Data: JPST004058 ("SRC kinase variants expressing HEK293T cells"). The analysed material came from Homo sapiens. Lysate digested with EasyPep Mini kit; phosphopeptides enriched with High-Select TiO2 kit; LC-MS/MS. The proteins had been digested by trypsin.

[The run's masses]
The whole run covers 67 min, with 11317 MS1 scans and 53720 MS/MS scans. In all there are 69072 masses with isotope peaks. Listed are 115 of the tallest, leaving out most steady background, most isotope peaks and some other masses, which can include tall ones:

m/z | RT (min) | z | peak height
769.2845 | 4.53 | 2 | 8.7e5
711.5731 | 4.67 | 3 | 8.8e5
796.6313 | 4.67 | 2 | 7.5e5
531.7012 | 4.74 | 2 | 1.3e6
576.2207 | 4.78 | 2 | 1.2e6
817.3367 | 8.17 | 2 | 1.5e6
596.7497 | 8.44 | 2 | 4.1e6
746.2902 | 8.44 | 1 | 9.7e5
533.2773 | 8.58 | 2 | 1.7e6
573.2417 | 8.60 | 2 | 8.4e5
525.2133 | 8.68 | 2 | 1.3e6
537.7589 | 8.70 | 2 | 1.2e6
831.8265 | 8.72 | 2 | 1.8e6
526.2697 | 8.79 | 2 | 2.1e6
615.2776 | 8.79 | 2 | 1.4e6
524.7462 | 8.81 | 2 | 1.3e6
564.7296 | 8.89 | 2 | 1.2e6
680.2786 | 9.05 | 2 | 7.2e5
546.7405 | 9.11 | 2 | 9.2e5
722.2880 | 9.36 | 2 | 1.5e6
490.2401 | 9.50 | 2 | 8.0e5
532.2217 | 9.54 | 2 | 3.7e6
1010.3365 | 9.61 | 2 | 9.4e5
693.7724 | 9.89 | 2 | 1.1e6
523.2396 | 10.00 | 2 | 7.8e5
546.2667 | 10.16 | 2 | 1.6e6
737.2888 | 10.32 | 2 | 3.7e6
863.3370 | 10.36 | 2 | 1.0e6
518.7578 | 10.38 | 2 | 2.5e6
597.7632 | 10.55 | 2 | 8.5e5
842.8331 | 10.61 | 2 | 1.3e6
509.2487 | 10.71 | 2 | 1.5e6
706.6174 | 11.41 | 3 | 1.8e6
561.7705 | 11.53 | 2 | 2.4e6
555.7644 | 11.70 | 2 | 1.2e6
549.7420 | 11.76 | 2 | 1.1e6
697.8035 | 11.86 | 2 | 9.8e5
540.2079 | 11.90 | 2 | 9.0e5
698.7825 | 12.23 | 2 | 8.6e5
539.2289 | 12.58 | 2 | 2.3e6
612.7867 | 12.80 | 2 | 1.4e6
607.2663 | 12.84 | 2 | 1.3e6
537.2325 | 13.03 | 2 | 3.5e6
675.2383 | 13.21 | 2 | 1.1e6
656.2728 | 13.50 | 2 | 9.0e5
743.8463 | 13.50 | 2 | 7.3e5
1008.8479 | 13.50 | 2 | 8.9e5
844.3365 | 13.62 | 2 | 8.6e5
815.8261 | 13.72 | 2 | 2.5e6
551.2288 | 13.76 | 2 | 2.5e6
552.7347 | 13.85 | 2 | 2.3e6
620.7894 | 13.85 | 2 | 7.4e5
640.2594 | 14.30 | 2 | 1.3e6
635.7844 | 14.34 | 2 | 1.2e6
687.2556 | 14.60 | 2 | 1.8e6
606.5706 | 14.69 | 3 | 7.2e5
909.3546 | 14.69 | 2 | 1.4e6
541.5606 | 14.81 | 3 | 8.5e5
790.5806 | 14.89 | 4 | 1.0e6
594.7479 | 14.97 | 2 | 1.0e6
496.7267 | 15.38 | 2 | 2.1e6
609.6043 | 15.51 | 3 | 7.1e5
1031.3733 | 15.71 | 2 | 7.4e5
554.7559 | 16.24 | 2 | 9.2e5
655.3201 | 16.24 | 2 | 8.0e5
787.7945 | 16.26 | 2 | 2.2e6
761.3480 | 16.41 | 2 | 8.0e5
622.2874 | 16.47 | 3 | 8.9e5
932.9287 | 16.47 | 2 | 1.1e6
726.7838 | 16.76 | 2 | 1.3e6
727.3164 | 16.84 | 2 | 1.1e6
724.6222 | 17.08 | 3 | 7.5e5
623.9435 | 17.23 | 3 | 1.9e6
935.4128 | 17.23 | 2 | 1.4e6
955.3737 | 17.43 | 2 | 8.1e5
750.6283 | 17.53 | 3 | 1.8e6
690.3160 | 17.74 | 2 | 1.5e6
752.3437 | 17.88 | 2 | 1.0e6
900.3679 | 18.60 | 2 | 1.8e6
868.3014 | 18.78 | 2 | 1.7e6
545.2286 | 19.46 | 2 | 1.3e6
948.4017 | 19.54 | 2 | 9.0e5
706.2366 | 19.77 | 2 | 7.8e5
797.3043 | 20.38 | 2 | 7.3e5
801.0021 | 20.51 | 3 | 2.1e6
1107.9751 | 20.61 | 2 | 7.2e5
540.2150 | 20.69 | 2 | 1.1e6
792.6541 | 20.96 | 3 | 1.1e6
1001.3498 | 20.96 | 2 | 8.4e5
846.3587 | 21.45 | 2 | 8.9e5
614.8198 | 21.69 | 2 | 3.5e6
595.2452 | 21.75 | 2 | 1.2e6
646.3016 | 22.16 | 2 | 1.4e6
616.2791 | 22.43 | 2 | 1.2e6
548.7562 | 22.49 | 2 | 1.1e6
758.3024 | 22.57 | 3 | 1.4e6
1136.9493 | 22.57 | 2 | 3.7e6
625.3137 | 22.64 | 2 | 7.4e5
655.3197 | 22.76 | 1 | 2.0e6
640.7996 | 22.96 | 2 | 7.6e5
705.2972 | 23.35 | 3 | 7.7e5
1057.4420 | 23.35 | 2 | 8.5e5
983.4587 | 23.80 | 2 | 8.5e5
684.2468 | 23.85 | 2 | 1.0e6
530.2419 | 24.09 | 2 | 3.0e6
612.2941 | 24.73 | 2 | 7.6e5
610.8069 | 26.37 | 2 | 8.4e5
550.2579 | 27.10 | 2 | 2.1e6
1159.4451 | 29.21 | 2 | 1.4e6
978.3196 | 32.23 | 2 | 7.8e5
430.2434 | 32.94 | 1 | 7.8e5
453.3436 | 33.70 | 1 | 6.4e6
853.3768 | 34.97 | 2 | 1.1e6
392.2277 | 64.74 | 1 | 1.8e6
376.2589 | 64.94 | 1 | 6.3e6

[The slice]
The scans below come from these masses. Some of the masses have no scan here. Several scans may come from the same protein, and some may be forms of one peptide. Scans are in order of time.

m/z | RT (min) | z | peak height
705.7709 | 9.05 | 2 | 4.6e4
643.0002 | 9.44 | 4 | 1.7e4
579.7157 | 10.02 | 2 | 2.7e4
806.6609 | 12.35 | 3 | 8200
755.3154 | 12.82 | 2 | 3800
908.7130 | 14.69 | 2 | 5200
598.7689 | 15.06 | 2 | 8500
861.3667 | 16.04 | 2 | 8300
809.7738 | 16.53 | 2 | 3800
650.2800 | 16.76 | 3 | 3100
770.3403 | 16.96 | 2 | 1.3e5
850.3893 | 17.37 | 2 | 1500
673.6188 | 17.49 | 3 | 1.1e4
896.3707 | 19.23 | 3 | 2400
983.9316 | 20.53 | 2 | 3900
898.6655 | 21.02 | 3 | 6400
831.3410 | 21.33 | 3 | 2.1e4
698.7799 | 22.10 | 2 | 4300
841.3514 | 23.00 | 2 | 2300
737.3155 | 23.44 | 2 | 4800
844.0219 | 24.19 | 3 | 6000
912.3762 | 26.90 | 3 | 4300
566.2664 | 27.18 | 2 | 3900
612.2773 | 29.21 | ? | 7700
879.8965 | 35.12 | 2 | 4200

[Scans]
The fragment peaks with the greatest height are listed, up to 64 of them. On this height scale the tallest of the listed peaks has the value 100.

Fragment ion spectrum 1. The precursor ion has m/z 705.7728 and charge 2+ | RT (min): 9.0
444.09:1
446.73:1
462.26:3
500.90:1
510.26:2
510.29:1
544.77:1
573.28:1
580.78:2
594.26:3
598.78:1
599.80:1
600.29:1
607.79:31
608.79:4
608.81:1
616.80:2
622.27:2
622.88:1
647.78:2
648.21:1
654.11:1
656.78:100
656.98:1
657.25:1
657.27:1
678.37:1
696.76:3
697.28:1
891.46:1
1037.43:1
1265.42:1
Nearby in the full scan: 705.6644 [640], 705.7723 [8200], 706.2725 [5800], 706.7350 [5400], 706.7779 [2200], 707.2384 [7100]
Ion assignments: y4 462.26, y8 891.46, y9 2+ +Q 510.26, y11 2+ +GS[Phospho] 622.27, y10-H3PO4 2+ 544.77, y11-H3PO4 2+ 573.28, b10-H3PO4 1037.43, precursor-H3PO4 2+ 656.78, precursor-H2O 2+ 696.76
Peptide: S[Phospho]GS[Phospho]QGRTDSVEK (95%)
From: Pre-mRNA-splicing factor 38B (PRPF38B, Q5VTL8)

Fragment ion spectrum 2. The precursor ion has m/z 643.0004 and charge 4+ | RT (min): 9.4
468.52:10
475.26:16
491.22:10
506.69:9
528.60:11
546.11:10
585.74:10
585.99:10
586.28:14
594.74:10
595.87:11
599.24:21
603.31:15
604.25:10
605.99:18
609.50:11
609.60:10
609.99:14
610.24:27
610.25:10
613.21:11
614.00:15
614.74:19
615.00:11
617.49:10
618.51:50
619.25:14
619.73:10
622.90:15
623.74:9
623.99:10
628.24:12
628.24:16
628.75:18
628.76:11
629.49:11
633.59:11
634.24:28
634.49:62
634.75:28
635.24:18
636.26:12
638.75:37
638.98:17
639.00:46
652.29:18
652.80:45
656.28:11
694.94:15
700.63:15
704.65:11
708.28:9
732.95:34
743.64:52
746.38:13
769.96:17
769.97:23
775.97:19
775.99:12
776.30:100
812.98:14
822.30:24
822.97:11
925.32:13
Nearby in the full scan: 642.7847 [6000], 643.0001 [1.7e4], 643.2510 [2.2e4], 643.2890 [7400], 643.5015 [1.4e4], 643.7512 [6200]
Ion assignments: y4 475.26, y7 +EAA 746.38, y11 2+ 652.29, y19 3+ 732.95, y20 3+ +E 775.97, b9 2+ 506.69, y11-H3PO4 2+ 603.31, precursor-H3PO4 4+ 618.51, precursor-NH3 4+ 638.75, precursor-NH3 4+ isotope 639.00
Peptide: NEEDEGHSNSS[Phospho]PRHS[Phospho]EAATAQR (60%); alternatively NEEDEGHS[Phospho]NSSPRHS[Phospho]EAATAQR (10%); alternatively NEEDEGHSNS[Phospho]SPRHS[Phospho]EAATAQR (5%); alternatively anything else (25%)
Too few site-determining ions to place the modification firmly.
From: Heterogeneous nuclear ribonucleoprotein D0 (HNRNPD, Q14103), if the peptide is right

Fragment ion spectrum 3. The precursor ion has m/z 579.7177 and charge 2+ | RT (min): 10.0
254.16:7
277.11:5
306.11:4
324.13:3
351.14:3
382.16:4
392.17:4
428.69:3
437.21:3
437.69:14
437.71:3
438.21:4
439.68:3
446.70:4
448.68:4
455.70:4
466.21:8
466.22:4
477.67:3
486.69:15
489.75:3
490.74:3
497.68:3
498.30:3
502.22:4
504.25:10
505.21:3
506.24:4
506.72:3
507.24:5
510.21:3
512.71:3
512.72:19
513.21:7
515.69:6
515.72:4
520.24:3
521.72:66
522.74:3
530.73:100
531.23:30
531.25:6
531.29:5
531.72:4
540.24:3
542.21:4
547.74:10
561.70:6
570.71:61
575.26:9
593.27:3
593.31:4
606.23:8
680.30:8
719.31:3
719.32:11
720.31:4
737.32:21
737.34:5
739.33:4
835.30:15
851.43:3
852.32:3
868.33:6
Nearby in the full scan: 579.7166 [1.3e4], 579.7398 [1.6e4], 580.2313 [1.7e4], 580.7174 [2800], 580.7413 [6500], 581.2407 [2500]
Ion assignments: y3 +FDR 437.21, y7 835.30, y8 2+ +H 486.69, b3 +EGH 324.13, y4-H3PO4 506.24, y5-H3PO4 593.27, y6-H3PO4 680.30, y7-H3PO4 737.32, y8-H3PO4 2+ 437.69, y8-H2O 2+ 477.67, y9-H3PO4 2+ 466.21, b3-H2O 306.11, precursor-H3PO4 2+ 530.73, precursor-H2O 2+ 570.71
Peptide: EGHGSSS[Phospho]FDR (75%); alternatively EGHGSS[Phospho]SFDR (15%); alternatively EGHGS[Phospho]SSFDR (5%)
Too few site-determining ions to place the modification firmly.
From: Pre-mRNA-splicing factor 38B (PRPF38B, Q5VTL8)

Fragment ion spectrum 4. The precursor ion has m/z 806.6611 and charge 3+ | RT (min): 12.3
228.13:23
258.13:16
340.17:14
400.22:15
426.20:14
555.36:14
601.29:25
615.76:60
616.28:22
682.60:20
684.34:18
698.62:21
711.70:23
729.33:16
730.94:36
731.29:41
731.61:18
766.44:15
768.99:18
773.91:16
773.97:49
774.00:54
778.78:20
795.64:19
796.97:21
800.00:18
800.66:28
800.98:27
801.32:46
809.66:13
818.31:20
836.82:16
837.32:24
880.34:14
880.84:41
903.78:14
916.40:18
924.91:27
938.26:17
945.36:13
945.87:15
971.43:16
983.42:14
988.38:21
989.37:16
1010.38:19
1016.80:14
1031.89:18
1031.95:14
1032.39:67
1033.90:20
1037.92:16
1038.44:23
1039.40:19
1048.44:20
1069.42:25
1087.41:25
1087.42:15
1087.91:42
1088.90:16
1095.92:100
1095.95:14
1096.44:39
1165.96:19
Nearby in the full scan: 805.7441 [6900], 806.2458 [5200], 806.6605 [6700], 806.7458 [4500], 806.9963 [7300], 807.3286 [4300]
Ion assignments: y4 400.22, y11 2+ 615.76, y15 2+ 836.82, y16 2+ +S 880.34, y18 2+ +SE 988.38, y19 2+ +S 1031.89, y20 2+ +Q 1095.92, b2 +VQ 228.13, y20-NH3 2+ 1087.41, b4-NH3 426.20, b9-H2O 916.40, b20-H3PO4 2+ 1037.92, precursor-H3PO4 3+ 774.00, precursor-H2O 3+ 800.66, precursor-NH3 3+ 800.98, precursor-NH3 3+ isotope 801.32, y15 2+ isotope 837.32, y20-NH3 2+ isotope 1087.91
Peptide: VQQSSESSTSS[Phospho]PSQHEAT[Phospho]PGAR (30%); alternatively VQQSSESSTSS[Phospho]PS[Phospho]QHEATPGAR (15%); alternatively VQQSSESSTS[Phospho]SPSQHEAT[Phospho]PGAR (10%); alternatively VQQSSESS[Phospho]TSSPSQHEAT[Phospho]PGAR (10%); alternatively anything else (35%)
Too few site-determining ions to place the modification firmly.
From: Zinc finger CCCH domain-containing protein 11A (ZC3H11A, O75152) (or a close relative), if the peptide is right

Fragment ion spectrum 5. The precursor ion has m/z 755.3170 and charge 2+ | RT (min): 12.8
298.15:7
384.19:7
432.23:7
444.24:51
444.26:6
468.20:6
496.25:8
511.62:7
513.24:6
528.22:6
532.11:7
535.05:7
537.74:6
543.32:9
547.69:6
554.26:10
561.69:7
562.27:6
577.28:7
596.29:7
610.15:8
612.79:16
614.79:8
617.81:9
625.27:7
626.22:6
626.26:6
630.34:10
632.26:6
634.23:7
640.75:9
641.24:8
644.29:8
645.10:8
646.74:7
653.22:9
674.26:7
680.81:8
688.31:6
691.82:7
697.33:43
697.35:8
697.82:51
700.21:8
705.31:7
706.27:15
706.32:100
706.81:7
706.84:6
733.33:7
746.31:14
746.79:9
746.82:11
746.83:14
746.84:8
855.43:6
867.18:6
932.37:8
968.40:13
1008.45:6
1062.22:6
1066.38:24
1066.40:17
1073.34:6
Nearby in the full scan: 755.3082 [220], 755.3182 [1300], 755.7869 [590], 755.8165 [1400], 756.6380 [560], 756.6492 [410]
Ion assignments: y4 444.24, y5 +V 543.32, y6 +S 630.34, y11 2+ 626.26, b10 1066.38, b12 2+ +PE 646.74, y11-H3PO4 2+ 577.28, b10-H3PO4 968.40, precursor-H3PO4 2+ 706.32, precursor-H2O 2+ 746.31, precursor-NH3 2+ 746.79
Peptide: GNSSETS[Phospho]HSVPEAK (50%); alternatively GNSSET[Phospho]SHSVPEAK (20%); alternatively GNSS[Phospho]ETSHSVPEAK (15%); alternatively anything else (15%)
Too few site-determining ions to place the modification firmly.
From: Msx2-interacting protein (SPEN, Q96T58)

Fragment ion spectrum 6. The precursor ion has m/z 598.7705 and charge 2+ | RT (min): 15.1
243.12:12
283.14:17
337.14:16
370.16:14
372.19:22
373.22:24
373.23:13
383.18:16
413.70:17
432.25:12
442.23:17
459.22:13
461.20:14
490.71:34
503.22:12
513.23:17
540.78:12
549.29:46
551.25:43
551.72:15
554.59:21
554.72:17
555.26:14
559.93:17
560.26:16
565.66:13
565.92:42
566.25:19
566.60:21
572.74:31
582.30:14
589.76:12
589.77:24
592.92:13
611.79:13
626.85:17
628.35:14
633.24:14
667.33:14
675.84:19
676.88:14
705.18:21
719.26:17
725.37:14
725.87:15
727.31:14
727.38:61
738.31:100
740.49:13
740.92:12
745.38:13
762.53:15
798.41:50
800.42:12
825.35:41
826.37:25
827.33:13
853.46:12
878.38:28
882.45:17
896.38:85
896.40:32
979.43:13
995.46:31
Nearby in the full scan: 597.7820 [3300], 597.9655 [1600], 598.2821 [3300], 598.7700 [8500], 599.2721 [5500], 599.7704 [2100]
Ion assignments: y3 +PTR 373.22, y6 +PTS[Phospho] 738.31, y7 +S 825.35, y8 +A 896.38, y9 +V 995.46, b4 372.19, b5 +S 459.22, y7-H3PO4 727.38, y8-H3PO4 798.41, y8-H2O 878.38, b3-H2O 283.14, precursor-H2O 2+ 589.77
Peptide: NSVASPTS[Phospho]PTR (90%); alternatively NSVASPT[Phospho]SPTR (5%)
Too few site-determining ions to place the modification firmly.
From: Coiled-coil domain-containing protein 120 (CCDC120, Q96HB5)

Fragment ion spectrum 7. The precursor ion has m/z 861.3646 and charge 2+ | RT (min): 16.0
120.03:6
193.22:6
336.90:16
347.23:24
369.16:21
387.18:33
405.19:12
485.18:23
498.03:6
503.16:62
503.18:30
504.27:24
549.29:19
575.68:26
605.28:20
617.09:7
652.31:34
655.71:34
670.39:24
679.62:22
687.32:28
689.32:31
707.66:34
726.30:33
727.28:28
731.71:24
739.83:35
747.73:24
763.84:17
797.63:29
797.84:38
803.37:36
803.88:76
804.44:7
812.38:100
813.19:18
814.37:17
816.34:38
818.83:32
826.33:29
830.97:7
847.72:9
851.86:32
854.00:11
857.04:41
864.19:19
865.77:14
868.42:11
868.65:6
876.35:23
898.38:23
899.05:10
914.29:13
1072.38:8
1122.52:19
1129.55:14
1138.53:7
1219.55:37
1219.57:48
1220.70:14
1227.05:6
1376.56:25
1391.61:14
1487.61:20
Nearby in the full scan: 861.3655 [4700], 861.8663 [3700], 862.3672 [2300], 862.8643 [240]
Ion assignments: y3 +LSK 347.23, y5 +SD 549.29, y10 1122.52, y11 +P 1219.55, y13 +S[Phospho]T 1487.61, b4 503.16, b9 1072.38, y12-NH3 2+ 652.31, y14-H3PO4 2+ 763.84, b4-H3PO4 405.19, precursor-H3PO4 2+ 812.38
Peptide: PHS[Phospho]TPPQSC[Carbamidomethyl]TSDLSK (60%); alternatively PHST[Phospho]PPQSC[Carbamidomethyl]TSDLSK (40%)
Too few site-determining ions to place the modification firmly.
From: Msx2-interacting protein (SPEN, Q96T58)

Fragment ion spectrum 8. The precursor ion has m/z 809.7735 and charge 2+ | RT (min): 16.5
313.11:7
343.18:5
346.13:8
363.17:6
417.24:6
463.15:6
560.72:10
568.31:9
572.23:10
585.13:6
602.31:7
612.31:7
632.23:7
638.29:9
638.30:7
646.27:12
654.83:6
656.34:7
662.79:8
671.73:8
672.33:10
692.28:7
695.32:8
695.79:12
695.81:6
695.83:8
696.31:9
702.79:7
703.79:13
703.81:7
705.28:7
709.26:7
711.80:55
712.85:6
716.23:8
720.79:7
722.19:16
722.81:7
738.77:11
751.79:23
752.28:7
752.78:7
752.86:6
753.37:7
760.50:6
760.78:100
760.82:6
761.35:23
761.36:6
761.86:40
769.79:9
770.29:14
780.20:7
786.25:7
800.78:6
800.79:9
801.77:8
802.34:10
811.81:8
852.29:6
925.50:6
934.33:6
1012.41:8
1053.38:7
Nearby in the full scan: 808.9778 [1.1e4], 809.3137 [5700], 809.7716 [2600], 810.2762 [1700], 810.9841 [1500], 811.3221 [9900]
Ion assignments: y3 +LER 417.24, y6 +TS[Phospho]S[Phospho] 852.29, b3 +GRE 343.18, b5-H3PO4 572.23, precursor-H3PO4 2+ 760.78, precursor-H2O 2+ 800.78
Peptide: GREC[Carbamidomethyl]S[Phospho]PTS[Phospho]S[Phospho]LER (10%); alternatively GREC[Carbamidomethyl]S[Phospho]PT[Phospho]SS[Phospho]LER (10%); alternatively GREC[Carbamidomethyl]S[Phospho]PT[Phospho]S[Phospho]SLER (5%); alternatively anything else (75%)
Too few site-determining ions to place the modification firmly.
From: PHD and RING finger domain-containing protein 1 (PHRF1, Q9P1Y6), if the peptide is right

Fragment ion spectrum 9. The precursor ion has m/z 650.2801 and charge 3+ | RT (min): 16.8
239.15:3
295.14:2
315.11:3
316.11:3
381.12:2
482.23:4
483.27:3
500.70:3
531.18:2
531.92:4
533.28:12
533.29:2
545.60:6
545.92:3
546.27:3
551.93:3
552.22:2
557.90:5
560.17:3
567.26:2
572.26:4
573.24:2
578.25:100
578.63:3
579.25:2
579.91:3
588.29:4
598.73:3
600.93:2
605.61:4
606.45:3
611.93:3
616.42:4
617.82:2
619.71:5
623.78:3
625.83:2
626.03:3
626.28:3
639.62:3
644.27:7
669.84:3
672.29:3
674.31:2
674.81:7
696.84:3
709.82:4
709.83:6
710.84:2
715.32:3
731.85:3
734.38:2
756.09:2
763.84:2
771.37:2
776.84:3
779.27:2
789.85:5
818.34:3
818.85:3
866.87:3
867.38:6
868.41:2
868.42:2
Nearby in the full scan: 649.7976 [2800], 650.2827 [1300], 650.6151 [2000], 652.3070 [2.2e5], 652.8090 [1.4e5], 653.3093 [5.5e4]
Ion assignments: y7 734.38, y10 2+ +PPH 533.28, y11 2+ +T[Phospho] 623.78, y12 2+ +T 674.31, y13 2+ +A 709.83, y14 2+ +C[Carbamidomethyl] 789.85, y15 2+ +G 818.34, y16 2+ +P 866.87, y16 3+ 578.25, y17 3+ +T 611.93, b5 531.18, y17-H3PO4 2+ 868.41, precursor-H2O 3+ 644.27, y15 2+ isotope 818.85
Peptide: DTPGC[Carbamidomethyl]ATT[Phospho]PPHSQASSVR (95%)
From: TATA box-binding protein-associated factor RNA polymerase I subunit C (TAF1C, Q15572)

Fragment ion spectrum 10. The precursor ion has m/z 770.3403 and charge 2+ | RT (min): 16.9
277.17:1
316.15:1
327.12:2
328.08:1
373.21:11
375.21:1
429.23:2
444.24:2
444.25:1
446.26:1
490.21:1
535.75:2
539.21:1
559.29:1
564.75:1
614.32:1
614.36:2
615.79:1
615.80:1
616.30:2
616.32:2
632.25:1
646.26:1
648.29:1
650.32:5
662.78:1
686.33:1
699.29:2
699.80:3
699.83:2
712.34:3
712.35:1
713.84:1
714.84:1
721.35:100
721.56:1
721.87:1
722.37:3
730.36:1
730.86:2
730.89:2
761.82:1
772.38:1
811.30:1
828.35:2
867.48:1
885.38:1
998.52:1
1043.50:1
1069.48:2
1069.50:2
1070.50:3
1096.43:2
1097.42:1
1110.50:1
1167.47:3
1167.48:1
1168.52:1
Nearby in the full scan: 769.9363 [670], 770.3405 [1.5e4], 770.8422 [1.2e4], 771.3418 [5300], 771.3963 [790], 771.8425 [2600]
Ion assignments: y3 +PEK 373.21, y4 +A 444.24, y6 +GL 614.36, y11 2+ 615.80, y12 2+ +S[Phospho] 699.29, b7 811.30, b10 +DGL 1096.43, b11 +A 1167.47, y7-NH3 712.35, y8-H2O 867.48, y12-H3PO4 2+ 650.32, b4-H3PO4 327.12, b8-H3PO4 828.35, b9-H3PO4 885.38, b11-H3PO4 1069.48, b13-H3PO4 2+ 648.29, precursor-H3PO4 2+ 721.35, precursor-NH3 2+ 761.82, y11 2+ isotope 616.30
Peptide: AAS[Phospho]DTERDGLAPEK (98%)
From: Arginine/serine-rich coiled-coil protein 2 (RSRC2, Q7L4I2)

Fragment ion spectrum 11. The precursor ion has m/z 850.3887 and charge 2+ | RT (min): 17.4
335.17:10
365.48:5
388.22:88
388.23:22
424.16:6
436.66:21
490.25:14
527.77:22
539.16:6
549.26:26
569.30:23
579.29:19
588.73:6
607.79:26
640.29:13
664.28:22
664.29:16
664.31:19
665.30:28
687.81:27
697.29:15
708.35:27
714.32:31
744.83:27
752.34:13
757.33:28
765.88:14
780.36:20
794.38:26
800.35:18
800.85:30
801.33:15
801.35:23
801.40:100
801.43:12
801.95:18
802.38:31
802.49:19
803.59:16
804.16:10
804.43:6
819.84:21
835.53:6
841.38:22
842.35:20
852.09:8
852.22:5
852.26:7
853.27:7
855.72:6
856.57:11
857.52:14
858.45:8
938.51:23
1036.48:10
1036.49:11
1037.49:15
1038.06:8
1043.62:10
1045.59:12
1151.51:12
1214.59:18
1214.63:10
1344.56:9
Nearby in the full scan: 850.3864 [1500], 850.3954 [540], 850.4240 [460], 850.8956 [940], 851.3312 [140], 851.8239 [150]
Ion assignments: y4 388.22, y6 +QT[Phospho] 697.29, y9 +PNK 1036.48, y10 +D 1151.51, y13 2+ +SQF 757.33, y14 2+ +S 800.85, b5 549.26, b6 +D 664.29, y13-H3PO4 2+ 708.35, b11-H3PO4 2+ 607.79, precursor-H2O 2+ 841.38
Peptide: VSSQFDPNKQT[Phospho]PSGK (90%)
From: Exosome complex component 10 (EXOSC10, Q01780)

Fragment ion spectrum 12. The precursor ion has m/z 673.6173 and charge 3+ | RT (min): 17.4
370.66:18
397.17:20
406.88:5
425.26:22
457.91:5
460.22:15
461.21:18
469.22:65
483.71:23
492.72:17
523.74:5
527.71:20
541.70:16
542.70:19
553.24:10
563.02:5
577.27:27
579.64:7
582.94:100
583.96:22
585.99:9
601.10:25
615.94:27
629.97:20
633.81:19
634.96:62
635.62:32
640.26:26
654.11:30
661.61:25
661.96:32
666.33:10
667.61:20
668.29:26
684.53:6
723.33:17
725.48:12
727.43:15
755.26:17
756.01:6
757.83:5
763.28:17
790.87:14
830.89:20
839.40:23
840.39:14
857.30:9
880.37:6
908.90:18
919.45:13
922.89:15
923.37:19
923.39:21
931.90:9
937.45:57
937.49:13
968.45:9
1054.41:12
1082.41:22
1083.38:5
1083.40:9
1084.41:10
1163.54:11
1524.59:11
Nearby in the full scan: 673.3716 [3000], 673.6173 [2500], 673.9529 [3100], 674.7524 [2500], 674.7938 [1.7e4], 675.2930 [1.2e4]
Ion assignments: y3 +HLR 425.26, y7 840.39, y8 +P 937.45, y8 2+ 469.22, y10 +PE 1163.54, y13 2+ +C[Carbamidomethyl]RT 790.87, y14 2+ +P 839.40, y15 2+ +S[Phospho] 922.89, b6 755.26, b9 +TPE 1082.41, b9 2+ 541.70, y8-H2O 919.45, y8-H2O 2+ 460.22, y14-NH3 2+ 830.89, b9-H3PO4 2+ 492.72, a9 1054.41, precursor-H2O 3+ 667.61, y15 2+ isotope 923.39
Peptide: SSS[Phospho]PC[Carbamidomethyl]RTPEPDNDAHLR (85%); alternatively S[Phospho]SSPC[Carbamidomethyl]RTPEPDNDAHLR (5%); alternatively SS[Phospho]SPC[Carbamidomethyl]RTPEPDNDAHLR (5%)
Too few site-determining ions to place the modification firmly.
From: Ubiquitin carboxyl-terminal hydrolase 20 (USP20, Q9Y2K6)

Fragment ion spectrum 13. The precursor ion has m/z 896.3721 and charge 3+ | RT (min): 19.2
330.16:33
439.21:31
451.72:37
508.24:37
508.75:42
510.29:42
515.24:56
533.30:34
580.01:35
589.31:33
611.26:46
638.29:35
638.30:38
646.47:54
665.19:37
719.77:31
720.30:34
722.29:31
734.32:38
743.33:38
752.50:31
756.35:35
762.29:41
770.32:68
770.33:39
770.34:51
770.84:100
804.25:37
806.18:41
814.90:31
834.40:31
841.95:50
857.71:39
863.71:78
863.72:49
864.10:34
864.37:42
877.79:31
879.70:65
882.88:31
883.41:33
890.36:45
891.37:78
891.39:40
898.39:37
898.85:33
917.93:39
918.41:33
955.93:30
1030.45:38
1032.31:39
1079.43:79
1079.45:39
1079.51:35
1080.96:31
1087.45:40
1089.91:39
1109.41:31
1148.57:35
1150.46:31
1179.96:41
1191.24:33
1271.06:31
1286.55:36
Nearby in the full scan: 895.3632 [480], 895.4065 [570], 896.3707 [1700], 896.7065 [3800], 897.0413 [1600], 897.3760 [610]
Ion assignments: y8 2+ 508.24, y10 2+ +PY 638.30, y12 2+ +PS[Phospho] 770.32, y14 2+ +PQ 882.88, y21 2+ 1286.55, b3 +DTL 330.16, b7 756.35, b18 2+ 1089.91, y7-H2O 883.41, y10-H3PO4 2+ 589.31, b6-NH3 611.26, precursor-H3PO4 3+ 863.71, precursor-H2O 3+ 890.36, y8 2+ isotope 508.75
Peptide: DTLSNPQS[Phospho]PQPS[Phospho]PYNS[Phospho]PKPQHK (35%); alternatively anything else (65%)
From: E3 ubiquitin-protein ligase NEDD4-like (NEDD4L, Q96PU5), if the peptide is right

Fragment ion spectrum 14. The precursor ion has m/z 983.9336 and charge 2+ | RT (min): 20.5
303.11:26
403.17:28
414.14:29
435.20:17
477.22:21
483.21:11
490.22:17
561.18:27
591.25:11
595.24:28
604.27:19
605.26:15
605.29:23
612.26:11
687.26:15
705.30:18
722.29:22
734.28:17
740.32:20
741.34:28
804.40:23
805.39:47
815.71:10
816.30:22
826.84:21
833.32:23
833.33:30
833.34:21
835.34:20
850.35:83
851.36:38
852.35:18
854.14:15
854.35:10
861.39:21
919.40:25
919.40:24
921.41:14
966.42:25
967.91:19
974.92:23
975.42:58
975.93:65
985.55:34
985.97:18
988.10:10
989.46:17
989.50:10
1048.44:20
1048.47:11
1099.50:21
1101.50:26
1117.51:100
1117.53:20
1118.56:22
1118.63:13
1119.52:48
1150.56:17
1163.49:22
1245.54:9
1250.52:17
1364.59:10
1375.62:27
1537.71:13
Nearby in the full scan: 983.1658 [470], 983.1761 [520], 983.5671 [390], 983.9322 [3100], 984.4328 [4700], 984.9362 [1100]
Ion assignments: y4 490.22, y5 +N 604.27, y7 +SL 804.40, y8 +D 919.40, y10 +PT 1117.51, y15 2+ 861.39, b3 +MNG 303.11, b6 +QYQ 722.29, b7 +Q 850.35, b9 +PT 1048.44, b10 +D 1163.49, b11 +S 1250.52, y10-H2O 1099.50, b4-NH3 414.14, b7-NH3 833.32, precursor-H2O 2+ 974.92, precursor-NH3 2+ 975.42
Peptide: MNGQYQQPTDSLNNDNK (99%)
From: Ubiquitin carboxyl-terminal hydrolase 22 (USP22, Q9UPT9)

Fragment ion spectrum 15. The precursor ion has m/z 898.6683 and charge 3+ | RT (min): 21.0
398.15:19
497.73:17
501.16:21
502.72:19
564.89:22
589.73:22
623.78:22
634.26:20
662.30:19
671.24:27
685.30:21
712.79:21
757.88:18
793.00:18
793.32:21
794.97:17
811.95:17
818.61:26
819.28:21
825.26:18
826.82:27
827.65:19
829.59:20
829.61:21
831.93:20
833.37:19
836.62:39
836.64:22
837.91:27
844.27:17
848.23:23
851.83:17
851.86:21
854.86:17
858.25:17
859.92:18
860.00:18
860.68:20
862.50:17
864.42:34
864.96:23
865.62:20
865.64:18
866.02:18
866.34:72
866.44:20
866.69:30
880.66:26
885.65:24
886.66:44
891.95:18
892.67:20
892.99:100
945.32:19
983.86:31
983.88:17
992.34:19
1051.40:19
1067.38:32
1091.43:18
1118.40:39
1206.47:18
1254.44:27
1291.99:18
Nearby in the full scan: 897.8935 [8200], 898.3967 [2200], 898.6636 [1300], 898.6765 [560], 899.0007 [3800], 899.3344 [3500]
Ion assignments: y9 1091.43, y10 2+ +S 589.73, y14 2+ 826.82, y17 2+ +PC[Carbamidomethyl]G 983.86, y18 2+ +S[Phospho] 1067.38, y22 2+ 1254.44, y22 3+ 836.62, y23 3+ +S 865.64, y6-NH3 819.28, precursor-H2O 3+ 892.67, precursor-NH3 3+ 892.99
Peptide: VSTGDTS[Phospho]PC[Carbamidomethyl]GTEEDSSPAS[Phospho]PMHER (50%); alternatively VSTGDTS[Phospho]PC[Carbamidomethyl]GTEEDSS[Phospho]PASPMHER (25%); alternatively anything else (25%)
Too few site-determining ions to place the modification firmly.
From: Uncharacterized protein KIAA0930 (KIAA0930, Q6ICG6), if the peptide is right

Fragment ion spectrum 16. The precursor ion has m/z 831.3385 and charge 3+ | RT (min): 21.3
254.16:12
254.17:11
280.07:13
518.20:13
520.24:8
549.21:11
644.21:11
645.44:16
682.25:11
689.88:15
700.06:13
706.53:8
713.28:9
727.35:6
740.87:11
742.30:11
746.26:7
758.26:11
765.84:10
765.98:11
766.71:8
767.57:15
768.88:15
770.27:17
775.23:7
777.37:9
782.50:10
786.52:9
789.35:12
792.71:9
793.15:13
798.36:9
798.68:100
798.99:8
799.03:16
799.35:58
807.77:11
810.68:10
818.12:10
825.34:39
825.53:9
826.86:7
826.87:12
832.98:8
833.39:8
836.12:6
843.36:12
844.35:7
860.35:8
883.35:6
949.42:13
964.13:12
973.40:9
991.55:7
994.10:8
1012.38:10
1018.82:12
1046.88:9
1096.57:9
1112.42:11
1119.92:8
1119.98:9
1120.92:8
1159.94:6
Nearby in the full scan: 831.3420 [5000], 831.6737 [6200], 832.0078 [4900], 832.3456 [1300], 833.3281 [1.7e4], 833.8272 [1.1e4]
Ion assignments: y6 770.27, y7 +L 883.35, y8 2+ +R 520.24, y19 2+ 1119.92, b2 +RP 254.16, b4 +QS[Phospho] 549.21, y13-H3PO4 2+ 727.35, y18-H2O 2+ 1046.88, y20-NH3 2+ 1159.94, b8-H3PO4 843.36, precursor-H3PO4 3+ 798.68, precursor-H2O 3+ 825.34
Peptide: RPQS[Phospho]PGAS[Phospho]PSQAERLPSDS[Phospho]ER (20%); alternatively RPQS[Phospho]PGAS[Phospho]PSQAERLPS[Phospho]DSER (10%); alternatively anything else (70%)
Too few site-determining ions to place the modification firmly.
From: Msx2-interacting protein (SPEN, Q96T58), if the peptide is right

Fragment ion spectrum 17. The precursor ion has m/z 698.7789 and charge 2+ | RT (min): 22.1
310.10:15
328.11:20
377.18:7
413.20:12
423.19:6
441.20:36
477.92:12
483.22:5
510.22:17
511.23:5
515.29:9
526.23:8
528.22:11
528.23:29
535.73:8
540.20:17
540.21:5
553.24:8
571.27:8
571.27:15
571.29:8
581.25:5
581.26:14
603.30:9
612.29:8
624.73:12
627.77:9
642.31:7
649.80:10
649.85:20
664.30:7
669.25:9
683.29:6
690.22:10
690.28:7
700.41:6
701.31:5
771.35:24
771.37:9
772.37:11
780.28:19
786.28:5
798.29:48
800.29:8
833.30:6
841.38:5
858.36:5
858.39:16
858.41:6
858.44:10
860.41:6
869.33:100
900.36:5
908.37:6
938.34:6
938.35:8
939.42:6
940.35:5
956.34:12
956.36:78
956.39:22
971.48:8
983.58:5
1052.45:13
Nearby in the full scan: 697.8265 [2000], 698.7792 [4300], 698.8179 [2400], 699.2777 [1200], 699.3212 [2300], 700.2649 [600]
Ion assignments: y4 540.20, y5 +E 669.25, y6 +E 798.29, y7 +A 869.33, y8 +S 956.36, b3 +[Gln->pyro-Glu]-QSE 328.11, b4 +L 441.20, b5 +S 528.23, y5-H3PO4 571.27, y6-H2O 780.28, y7-H3PO4 771.35, y8-H3PO4 858.39, y8-H2O 938.35, y9-H3PO4 971.48, b3-H2O 310.10, b4-H2O 423.19, b5-H2O 510.22, b6-H2O 581.26, a4 413.20, precursor-H3PO4 2+ 649.80
Peptide: [Gln->pyro-Glu]-QSELSAEES[Phospho]PEK (99%)
From: Coiled-coil domain-containing protein 93 (CCDC93, Q567U6)

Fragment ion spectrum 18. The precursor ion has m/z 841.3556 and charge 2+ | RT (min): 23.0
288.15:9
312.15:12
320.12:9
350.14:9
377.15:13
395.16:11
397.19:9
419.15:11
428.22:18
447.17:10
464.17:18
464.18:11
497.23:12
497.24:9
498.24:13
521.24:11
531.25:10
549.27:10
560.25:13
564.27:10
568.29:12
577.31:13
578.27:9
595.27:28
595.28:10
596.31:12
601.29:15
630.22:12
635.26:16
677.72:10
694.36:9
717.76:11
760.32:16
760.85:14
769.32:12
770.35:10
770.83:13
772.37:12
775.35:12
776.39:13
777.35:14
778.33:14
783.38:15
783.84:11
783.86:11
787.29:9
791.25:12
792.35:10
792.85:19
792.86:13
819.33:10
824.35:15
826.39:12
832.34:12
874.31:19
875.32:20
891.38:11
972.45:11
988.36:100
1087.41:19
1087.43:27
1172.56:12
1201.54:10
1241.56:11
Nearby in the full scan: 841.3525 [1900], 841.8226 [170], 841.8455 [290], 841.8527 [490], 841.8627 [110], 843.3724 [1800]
Ion assignments: y7 787.29, y8 +S 874.31, y9 +N 988.36, y10 +V 1087.43, y14 2+ 769.32, b4 395.16, b6 +SI 595.27, y4-H3PO4 428.22, y12-H3PO4 2+ 595.28, y14-H2O 2+ 760.32, b4-H2O 377.15, b5-H2O 464.18, precursor-H2O 2+ 832.34, y8 isotope 875.32
Peptide: GSYSSIVNSSSSS[Phospho]DPK (50%); alternatively GSYSSIVNSSSS[Phospho]SDPK (15%); alternatively GSYSSIVNSSS[Phospho]SSDPK (15%); alternatively GSYSSIVNSS[Phospho]SSSDPK (10%)
Too few site-determining ions to place the modification firmly.
From: Transmembrane protein 131 (TMEM131, Q92545)

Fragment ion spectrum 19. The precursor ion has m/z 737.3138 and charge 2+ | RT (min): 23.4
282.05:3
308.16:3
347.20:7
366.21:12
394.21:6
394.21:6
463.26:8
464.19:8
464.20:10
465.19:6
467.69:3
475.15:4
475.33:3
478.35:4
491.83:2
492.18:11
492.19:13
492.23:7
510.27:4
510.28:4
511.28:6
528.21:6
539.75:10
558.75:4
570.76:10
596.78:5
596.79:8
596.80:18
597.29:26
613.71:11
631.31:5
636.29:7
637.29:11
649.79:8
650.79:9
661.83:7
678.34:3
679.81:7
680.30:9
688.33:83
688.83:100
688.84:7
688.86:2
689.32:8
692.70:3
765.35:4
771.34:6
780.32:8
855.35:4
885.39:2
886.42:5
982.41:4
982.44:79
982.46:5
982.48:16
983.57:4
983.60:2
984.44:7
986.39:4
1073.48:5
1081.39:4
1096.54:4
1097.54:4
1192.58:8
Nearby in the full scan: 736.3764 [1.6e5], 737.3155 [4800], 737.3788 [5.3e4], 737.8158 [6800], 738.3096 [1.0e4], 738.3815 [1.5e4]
Ion assignments: y3 +ATR 347.20, y4 +Y 510.27, y6 +C[Carbamidomethyl]T 771.34, y7 +N 885.39, y8 +P 982.44, y10 +PL 1192.58, y10 2+ 596.79, y11 2+ +S[Phospho] 680.30, b2 +NS[Phospho] 282.05, b4 +PL 492.18, y9-NH3 2+ 539.75, y11-H3PO4 2+ 631.31, b4-H3PO4 394.21, b4-NH3 475.15, a4 464.19, precursor-H3PO4 2+ 688.33, precursor-H3PO4 2+ isotope 688.83
Peptide: NS[Phospho]PLPNC[Carbamidomethyl]TYATR (99%)
From: Tight junction-associated protein 1 (TJAP1, Q5JTD0)

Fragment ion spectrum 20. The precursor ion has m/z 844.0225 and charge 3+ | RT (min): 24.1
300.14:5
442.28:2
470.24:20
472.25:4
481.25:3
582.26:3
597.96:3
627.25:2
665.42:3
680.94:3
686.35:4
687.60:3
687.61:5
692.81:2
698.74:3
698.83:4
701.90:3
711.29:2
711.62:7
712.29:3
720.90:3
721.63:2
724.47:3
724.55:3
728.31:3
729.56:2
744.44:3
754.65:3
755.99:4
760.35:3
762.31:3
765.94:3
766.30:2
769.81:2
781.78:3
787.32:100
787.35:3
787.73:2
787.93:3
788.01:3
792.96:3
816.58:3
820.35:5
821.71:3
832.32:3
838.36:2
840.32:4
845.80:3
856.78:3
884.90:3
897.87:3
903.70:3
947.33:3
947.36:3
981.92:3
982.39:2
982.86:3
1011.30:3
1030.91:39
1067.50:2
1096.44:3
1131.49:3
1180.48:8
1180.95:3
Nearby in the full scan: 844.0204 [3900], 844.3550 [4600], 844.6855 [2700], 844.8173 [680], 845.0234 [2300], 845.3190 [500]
Ion assignments: y18 2+ 982.39, y19 2+ +P 1030.91, y22 2+ +PMA 1180.48, y22 3+ 787.32, b5 470.24, y10-H3PO4 1131.49, y17-H3PO4 2+ 897.87, y19-H3PO4 2+ 981.92, int(PMA) 300.14
Peptide: AVPMAPAPAS[Phospho]PGSSNDSSARS[Phospho]QER (10%); alternatively AVPMAPAPAS[Phospho]PGSSNDSS[Phospho]ARSQER (5%); alternatively AVPMAPAPAS[Phospho]PGSSNDS[Phospho]SARSQER (5%); alternatively AVPMAPAPAS[Phospho]PGSS[Phospho]NDSSARSQER (5%); alternatively anything else (75%)
Too few site-determining ions to place the modification firmly.
From: Microtubule-associated protein 1S (MAP1S, Q66K74), if the peptide is right

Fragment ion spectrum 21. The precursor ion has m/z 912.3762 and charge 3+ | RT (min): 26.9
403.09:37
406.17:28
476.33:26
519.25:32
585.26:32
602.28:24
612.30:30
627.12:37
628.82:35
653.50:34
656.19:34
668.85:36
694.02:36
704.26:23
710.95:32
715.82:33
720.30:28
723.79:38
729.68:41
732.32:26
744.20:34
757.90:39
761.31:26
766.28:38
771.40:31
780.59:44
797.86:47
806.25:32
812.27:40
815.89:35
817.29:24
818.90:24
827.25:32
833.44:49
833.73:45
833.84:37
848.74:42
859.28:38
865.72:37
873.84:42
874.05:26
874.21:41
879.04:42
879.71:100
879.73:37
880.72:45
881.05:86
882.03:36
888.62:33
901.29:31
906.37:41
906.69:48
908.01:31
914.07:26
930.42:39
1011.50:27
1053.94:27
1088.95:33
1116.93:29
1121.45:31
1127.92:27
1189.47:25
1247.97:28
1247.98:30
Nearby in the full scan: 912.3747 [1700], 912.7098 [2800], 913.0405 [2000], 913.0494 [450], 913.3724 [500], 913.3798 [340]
Ion assignments: y7 833.44, y10 2+ +EFN 612.30, y17 2+ 1116.93, b13-H2O 2+ 812.27, precursor-H3PO4 3+ 879.71, precursor-H2O 3+ 906.37, precursor-NH3 3+ 906.69
Peptide: KLSSSS[Phospho]EPY[Phospho]EEDEFNDDQSIKK (20%); alternatively KLSS[Phospho]SSEPY[Phospho]EEDEFNDDQSIKK (5%); alternatively KLSSS[Phospho]SEPY[Phospho]EEDEFNDDQSIKK (5%); alternatively KLS[Phospho]SSSEPY[Phospho]EEDEFNDDQSIKK (5%); alternatively anything else (65%)
Too few site-determining ions to place the modification firmly.
From: SWI/SNF-related matrix-associated actin-dependent regulator of chromatin subfamily A containing DEAD/H box 1 (SMARCAD1, Q9H4L7), if the peptide is right

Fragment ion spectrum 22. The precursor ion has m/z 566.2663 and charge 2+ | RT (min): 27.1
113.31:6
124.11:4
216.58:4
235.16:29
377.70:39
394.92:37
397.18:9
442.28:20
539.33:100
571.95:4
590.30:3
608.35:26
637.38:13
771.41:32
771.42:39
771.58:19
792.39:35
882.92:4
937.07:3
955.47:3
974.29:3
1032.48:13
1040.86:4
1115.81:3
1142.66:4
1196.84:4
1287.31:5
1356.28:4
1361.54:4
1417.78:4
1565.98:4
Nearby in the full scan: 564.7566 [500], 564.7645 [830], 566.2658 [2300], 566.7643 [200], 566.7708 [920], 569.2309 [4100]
Ion assignments: y4 442.28, y5 +P 539.33, y6-H3PO4 608.35, y7-H3PO4 771.42
Peptide: VYYS[Phospho]PPVAR (85%); alternatively anything else (15%)
From: Microtubule cross-linking factor 2 (MTCL2, O94964)

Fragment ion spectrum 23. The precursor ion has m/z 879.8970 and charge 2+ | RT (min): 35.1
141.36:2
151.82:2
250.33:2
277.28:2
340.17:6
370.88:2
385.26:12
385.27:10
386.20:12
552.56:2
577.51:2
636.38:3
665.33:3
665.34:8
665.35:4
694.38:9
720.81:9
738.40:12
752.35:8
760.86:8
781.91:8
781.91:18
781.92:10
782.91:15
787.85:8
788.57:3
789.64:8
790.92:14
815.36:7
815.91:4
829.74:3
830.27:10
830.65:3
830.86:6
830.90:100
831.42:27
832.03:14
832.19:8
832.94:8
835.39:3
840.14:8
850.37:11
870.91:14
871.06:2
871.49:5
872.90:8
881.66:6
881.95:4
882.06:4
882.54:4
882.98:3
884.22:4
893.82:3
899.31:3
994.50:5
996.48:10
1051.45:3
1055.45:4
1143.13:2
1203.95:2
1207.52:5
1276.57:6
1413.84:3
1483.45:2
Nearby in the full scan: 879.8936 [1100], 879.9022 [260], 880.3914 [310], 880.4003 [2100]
Ion assignments: y3 +PLR 385.26, y5 +LS[Phospho] 665.34, b11 1207.52, b10-H3PO4 996.48, b12-H3PO4 1276.57, precursor-H3PO4 2+ 830.90
Peptide: S[Phospho]PAEGSERLSLS[Phospho]PLR (35%); alternatively SPAEGSERLS[Phospho]LS[Phospho]PLR (15%); alternatively SPAEGS[Phospho]ERLSLS[Phospho]PLR (10%); alternatively anything else (40%)
Too few site-determining ions to place the modification firmly.
From: Microtubule-associated protein 1S (MAP1S, Q66K74), if the peptide is right

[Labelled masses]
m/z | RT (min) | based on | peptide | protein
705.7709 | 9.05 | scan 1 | S[Phospho]GS[Phospho]QGRTDSVEK | PRPF38B
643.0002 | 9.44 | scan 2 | NEEDEGHSNSS[Phospho]PRHS[Phospho]EAATAQR (uncertain) | HNRNPD, if the peptide is right
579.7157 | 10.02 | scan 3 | EGHGSSS[Phospho]FDR (site uncertain) | PRPF38B
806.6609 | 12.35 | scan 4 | VQQSSESSTSS[Phospho]PSQHEAT[Phospho]PGAR (only a guess) | ZC3H11A (or a close relative), if the peptide is right
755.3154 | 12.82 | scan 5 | GNSSETS[Phospho]HSVPEAK (site uncertain) | SPEN
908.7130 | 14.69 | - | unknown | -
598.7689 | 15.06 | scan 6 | NSVASPTS[Phospho]PTR (site uncertain) | CCDC120
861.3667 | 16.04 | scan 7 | PHS[Phospho]TPPQSC[Carbamidomethyl]TSDLSK (site uncertain) | SPEN
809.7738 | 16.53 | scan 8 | GREC[Carbamidomethyl]S[Phospho]PTS[Phospho]S[Phospho]LER (only a guess) | PHRF1, if the peptide is right
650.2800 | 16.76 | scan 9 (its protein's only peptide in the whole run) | DTPGC[Carbamidomethyl]ATT[Phospho]PPHSQASSVR | TAF1C (rests on one peptide)
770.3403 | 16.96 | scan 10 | AAS[Phospho]DTERDGLAPEK | RSRC2
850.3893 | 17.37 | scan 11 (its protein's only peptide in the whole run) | VSSQFDPNKQT[Phospho]PSGK | EXOSC10 (rests on one peptide)
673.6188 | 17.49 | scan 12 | SSS[Phospho]PC[Carbamidomethyl]RTPEPDNDAHLR (site uncertain) | USP20
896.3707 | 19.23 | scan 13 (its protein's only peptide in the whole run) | DTLSNPQS[Phospho]PQPS[Phospho]PYNS[Phospho]PKPQHK (only a guess) | NEDD4L, if the peptide is right (rests on one peptide)
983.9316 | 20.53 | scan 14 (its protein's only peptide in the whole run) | MNGQYQQPTDSLNNDNK | USP22 (rests on one peptide)
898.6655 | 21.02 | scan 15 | VSTGDTS[Phospho]PC[Carbamidomethyl]GTEEDSSPAS[Phospho]PMHER (only a guess) | KIAA0930, if the peptide is right
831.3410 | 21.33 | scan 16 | RPQS[Phospho]PGAS[Phospho]PSQAERLPSDS[Phospho]ER (only a guess) | SPEN, if the peptide is right
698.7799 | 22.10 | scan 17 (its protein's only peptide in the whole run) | [Gln->pyro-Glu]-QSELSAEES[Phospho]PEK | CCDC93 (rests on one peptide)
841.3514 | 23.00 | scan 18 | GSYSSIVNSSSSS[Phospho]DPK (site uncertain) | TMEM131
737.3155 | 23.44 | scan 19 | NS[Phospho]PLPNC[Carbamidomethyl]TYATR | TJAP1
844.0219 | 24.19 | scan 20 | AVPMAPAPAS[Phospho]PGSSNDSSARS[Phospho]QER (only a guess) | MAP1S, if the peptide is right
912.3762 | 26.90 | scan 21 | KLSSSS[Phospho]EPY[Phospho]EEDEFNDDQSIKK (only a guess) | SMARCAD1, if the peptide is right
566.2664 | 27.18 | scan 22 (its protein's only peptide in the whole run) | VYYS[Phospho]PPVAR | MTCL2 (rests on one peptide)
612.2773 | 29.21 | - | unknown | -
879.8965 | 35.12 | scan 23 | S[Phospho]PAEGSERLSLS[Phospho]PLR (only a guess) | MAP1S, if the peptide is right

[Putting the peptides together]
- Scans 1 and 3: 2 peptides of Pre-mRNA-splicing factor 38B (PRPF38B, Q5VTL8). These scans cover residues 284-293 and 473-484 of its 546 residues.
- Scans 5 and 7: 2 peptides of Msx2-interacting protein (SPEN, Q96T58). These scans cover residues 2303-2316 and 2390-2404 of its 3664 residues. Scan 16 may belong here too.